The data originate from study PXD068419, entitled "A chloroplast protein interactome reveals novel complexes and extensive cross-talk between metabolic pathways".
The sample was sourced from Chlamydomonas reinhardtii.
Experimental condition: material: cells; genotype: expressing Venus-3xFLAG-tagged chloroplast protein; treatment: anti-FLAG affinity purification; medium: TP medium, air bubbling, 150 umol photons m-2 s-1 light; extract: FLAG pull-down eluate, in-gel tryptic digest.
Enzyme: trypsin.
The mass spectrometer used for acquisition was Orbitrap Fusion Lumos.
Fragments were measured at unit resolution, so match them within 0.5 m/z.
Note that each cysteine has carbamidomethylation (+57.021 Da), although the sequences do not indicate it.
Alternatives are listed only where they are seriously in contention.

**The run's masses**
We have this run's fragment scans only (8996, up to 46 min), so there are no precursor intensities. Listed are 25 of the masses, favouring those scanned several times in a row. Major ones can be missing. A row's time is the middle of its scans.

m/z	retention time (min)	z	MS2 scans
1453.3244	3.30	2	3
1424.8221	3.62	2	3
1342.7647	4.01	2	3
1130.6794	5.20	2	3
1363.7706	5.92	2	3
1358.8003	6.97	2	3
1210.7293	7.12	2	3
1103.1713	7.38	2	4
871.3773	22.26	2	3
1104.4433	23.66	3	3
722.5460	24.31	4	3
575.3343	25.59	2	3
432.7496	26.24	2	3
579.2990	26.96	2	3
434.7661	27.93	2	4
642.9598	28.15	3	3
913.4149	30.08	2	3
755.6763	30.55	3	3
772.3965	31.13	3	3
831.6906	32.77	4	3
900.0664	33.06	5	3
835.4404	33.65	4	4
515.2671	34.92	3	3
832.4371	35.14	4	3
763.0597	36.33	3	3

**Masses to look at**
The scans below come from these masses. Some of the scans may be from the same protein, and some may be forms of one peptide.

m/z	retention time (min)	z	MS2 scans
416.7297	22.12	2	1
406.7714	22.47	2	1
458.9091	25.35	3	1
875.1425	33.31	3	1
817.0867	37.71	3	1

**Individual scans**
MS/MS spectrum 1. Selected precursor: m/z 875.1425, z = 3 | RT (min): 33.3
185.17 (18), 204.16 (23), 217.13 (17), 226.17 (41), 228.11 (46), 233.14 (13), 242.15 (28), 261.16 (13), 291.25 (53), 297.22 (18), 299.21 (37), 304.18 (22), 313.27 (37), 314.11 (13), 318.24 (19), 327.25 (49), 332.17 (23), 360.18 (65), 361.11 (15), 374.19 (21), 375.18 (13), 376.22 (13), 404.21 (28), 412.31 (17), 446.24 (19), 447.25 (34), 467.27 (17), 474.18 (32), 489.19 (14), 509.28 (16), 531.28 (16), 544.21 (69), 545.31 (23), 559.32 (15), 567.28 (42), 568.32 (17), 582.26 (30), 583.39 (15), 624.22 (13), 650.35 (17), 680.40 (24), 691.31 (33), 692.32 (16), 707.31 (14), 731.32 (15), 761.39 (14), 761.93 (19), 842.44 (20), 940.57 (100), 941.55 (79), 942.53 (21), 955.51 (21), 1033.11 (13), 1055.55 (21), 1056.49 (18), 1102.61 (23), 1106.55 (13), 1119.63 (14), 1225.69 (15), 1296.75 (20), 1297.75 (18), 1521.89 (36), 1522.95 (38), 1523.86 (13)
Fragment annotation: y(2) at 204.16, y(3) at 291.25, y(4) at 404.21, y(5) at 567.28, y(6) at 680.40, y(8) at 940.57, y(9) at 1055.55, y(11) at 1225.69, y(12) at 1296.75, y(14) at 1521.89, y(14)++ at 761.39, y(19)++ at 1033.11, y(20)++ at 1106.55, b(2) at 242.15, b(3) at 313.27, b(4) at 412.31, b(5) at 559.32, b(10) at 1102.61, b(13)+++ at 467.27, b(16)++ at 842.44, y(5) isotope at 568.32, y(12) isotope at 1297.75, y(14) isotope at 1522.95
Best candidate: LKAVFPSPFDPKAAVDPYLYLSGK (0.99)
Source protein: Pherophorin domain-containing protein (CHLRE_06g258800v5, A0A2K3DMI5)

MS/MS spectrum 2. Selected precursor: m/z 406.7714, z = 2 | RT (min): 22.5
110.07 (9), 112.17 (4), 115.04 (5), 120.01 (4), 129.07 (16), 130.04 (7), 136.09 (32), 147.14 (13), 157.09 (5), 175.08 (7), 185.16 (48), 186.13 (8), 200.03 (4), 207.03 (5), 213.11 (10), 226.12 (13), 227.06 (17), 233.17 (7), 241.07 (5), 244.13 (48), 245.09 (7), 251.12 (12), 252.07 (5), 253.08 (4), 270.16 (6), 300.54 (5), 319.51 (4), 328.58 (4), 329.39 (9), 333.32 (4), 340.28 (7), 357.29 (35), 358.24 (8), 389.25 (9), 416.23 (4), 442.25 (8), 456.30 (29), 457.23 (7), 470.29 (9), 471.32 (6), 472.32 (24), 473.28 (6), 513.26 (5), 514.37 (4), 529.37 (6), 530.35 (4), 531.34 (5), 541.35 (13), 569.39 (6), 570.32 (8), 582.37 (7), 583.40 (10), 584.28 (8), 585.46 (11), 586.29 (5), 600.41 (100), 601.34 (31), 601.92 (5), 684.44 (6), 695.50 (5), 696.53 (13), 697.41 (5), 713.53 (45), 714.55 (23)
Fragment annotation: y(1) at 147.14, y(2) at 244.13, y(3) at 357.29, y(5) at 600.41, y(6) at 713.53, b(2) at 213.11, b(4) at 456.30, b(5) at 569.39, y(1)-H2O at 129.07, y(2)-H2O at 226.12, y(2)-NH3 at 227.06, y(3)-NH3 at 340.28, y(5)-H2O at 582.37, y(5)-NH3 at 583.40, y(6)-H2O at 695.50, y(6)-NH3 at 696.53, a(2) at 185.16, y(3) isotope at 358.24, b(4) isotope at 457.23, y(5) isotope at 601.34, y(6)-NH3 isotope at 697.41, y(6) isotope at 714.55
Best candidate: VISRIPK (0.99)
Source protein: Pherophorin domain-containing protein (CHLRE_06g258800v5, A0A2K3DMI5)

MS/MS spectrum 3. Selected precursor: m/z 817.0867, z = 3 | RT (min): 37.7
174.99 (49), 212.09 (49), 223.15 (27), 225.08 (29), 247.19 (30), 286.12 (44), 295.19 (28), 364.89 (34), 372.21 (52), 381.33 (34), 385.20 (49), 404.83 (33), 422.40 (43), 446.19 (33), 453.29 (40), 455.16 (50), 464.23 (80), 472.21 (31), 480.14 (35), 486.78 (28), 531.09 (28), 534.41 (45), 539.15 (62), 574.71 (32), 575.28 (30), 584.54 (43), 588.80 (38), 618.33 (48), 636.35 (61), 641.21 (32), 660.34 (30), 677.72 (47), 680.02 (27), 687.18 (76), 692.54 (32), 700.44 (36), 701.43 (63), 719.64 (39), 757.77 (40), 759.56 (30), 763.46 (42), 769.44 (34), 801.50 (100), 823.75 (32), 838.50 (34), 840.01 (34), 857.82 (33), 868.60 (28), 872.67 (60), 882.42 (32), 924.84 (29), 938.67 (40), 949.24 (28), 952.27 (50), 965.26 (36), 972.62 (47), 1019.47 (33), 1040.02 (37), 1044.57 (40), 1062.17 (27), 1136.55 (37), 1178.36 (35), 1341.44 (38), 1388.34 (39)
Fragment annotation: y(1) at 174.99, y(6) at 700.44, y(7) at 801.50, y(10) at 1136.55, y(16)++ at 882.42, y(17)++ at 938.67, y(19)++ at 1062.17, b(2) at 212.09, b(6) at 687.18, b(9) at 972.62, b(9)++ at 486.78
Best candidate: NPDCSLLATLVQ[Deamidated]STFTQGVQLR (0.50) or NPDCSLLATLVQSTFTQGVQLR as its M+1 isotope (0.15)
Either deamidation, or the instrument picked a heavier isotope.
Source protein: Pherophorin domain-containing protein (CHLRE_06g258800v5, A0A2K3DMI5), if the peptide is right

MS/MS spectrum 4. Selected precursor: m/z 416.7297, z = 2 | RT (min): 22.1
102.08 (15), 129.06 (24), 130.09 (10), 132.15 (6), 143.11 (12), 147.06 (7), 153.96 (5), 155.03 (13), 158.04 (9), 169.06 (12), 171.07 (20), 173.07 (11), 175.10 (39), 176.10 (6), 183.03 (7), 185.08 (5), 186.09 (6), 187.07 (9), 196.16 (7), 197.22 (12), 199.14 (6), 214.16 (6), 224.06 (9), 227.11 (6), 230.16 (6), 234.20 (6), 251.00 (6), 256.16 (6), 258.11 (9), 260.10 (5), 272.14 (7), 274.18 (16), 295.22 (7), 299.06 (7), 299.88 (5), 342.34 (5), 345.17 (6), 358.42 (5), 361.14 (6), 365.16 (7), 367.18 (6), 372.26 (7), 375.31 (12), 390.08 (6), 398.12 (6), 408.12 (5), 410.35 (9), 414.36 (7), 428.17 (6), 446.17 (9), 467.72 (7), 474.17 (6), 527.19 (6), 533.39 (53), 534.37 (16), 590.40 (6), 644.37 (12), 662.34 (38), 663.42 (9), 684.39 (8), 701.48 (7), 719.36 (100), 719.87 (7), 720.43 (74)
Fragment annotation: y(1) at 175.10, y(2) at 274.18, y(3) at 375.31, y(4) at 446.17, y(5) at 533.39, y(6) at 662.34, y(7) at 719.36, b(2) at 171.07, y(1)-NH3 at 158.04, y(2)-H2O at 256.16, y(4)-H2O at 428.17, y(5)-H2O++ at 258.11, y(6)-H2O at 644.37, a(2) at 143.11, a(3) at 272.14, y(5) isotope at 534.37, y(6) isotope at 663.42
Best candidate: IGESATVR (0.99)
Source protein: Alpha-2-macroglobulin domain-containing protein (CHLRE_16g677205v5, A0A2K3CVV5)

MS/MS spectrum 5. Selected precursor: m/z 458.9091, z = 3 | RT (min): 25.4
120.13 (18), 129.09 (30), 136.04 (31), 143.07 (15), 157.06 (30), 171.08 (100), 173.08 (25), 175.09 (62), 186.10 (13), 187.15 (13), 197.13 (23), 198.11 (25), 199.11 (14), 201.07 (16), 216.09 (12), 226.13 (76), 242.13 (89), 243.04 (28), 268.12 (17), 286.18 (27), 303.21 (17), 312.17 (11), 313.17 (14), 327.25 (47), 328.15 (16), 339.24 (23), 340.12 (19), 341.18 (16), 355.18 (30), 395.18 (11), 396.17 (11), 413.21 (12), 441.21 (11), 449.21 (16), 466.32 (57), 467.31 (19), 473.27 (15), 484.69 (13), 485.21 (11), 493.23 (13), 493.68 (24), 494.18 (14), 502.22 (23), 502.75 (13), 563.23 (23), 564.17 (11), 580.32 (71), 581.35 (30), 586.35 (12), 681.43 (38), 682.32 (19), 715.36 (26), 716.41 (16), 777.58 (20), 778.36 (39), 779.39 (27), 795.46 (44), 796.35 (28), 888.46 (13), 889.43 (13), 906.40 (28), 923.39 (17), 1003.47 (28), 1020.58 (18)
Fragment annotation: y(1) at 175.09, y(2) at 303.21, y(3) at 466.32, y(4) at 580.32, y(5) at 681.43, y(7) at 923.39, y(8) at 1020.58, b(2) at 171.08, b(3) at 242.13, b(4) at 355.18, y(2)-NH3 at 286.18, y(3)-NH3 at 449.21, y(4)-NH3 at 563.23, y(7)-NH3 at 906.40, y(8)-NH3 at 1003.47, a(4) at 327.25, b(8) or y(6) at 795.46, imm. Y at 136.04, y(3) isotope at 467.31, y(4)-NH3 isotope at 564.17, y(4) isotope at 581.35, y(5) isotope at 682.32
Best candidate: LGAIPQNTNYQR (0.99)
Source protein: Pherophorin domain-containing protein (CHLRE_06g258800v5, A0A2K3DMI5)

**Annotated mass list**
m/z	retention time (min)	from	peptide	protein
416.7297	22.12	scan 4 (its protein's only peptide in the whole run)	IGESATVR	Alpha-2-macroglobulin domain-containing protein (A0A2K3CVV5) (rests on one peptide)
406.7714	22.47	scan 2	VISRIPK	Pherophorin domain-containing protein (A0A2K3DMI5)
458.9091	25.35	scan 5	LGAIPQNTNYQR	Pherophorin domain-containing protein (A0A2K3DMI5)
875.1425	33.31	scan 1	LKAVFPSPFDPKAAVDPYLYLSGK	Pherophorin domain-containing protein (A0A2K3DMI5)
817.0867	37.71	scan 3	NPDCSLLATLVQ[Deamidated]STFTQGVQLR (uncertain)	Pherophorin domain-containing protein (A0A2K3DMI5), if the peptide is right

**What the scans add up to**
- Scans 1, 2 and 5: 3 peptides of Pherophorin domain-containing protein (CHLRE_06g258800v5, A0A2K3DMI5). These scans cover residues 578-589, 666-672 and 1221-1244 of its 1259 residues. Scan 3 may belong here too.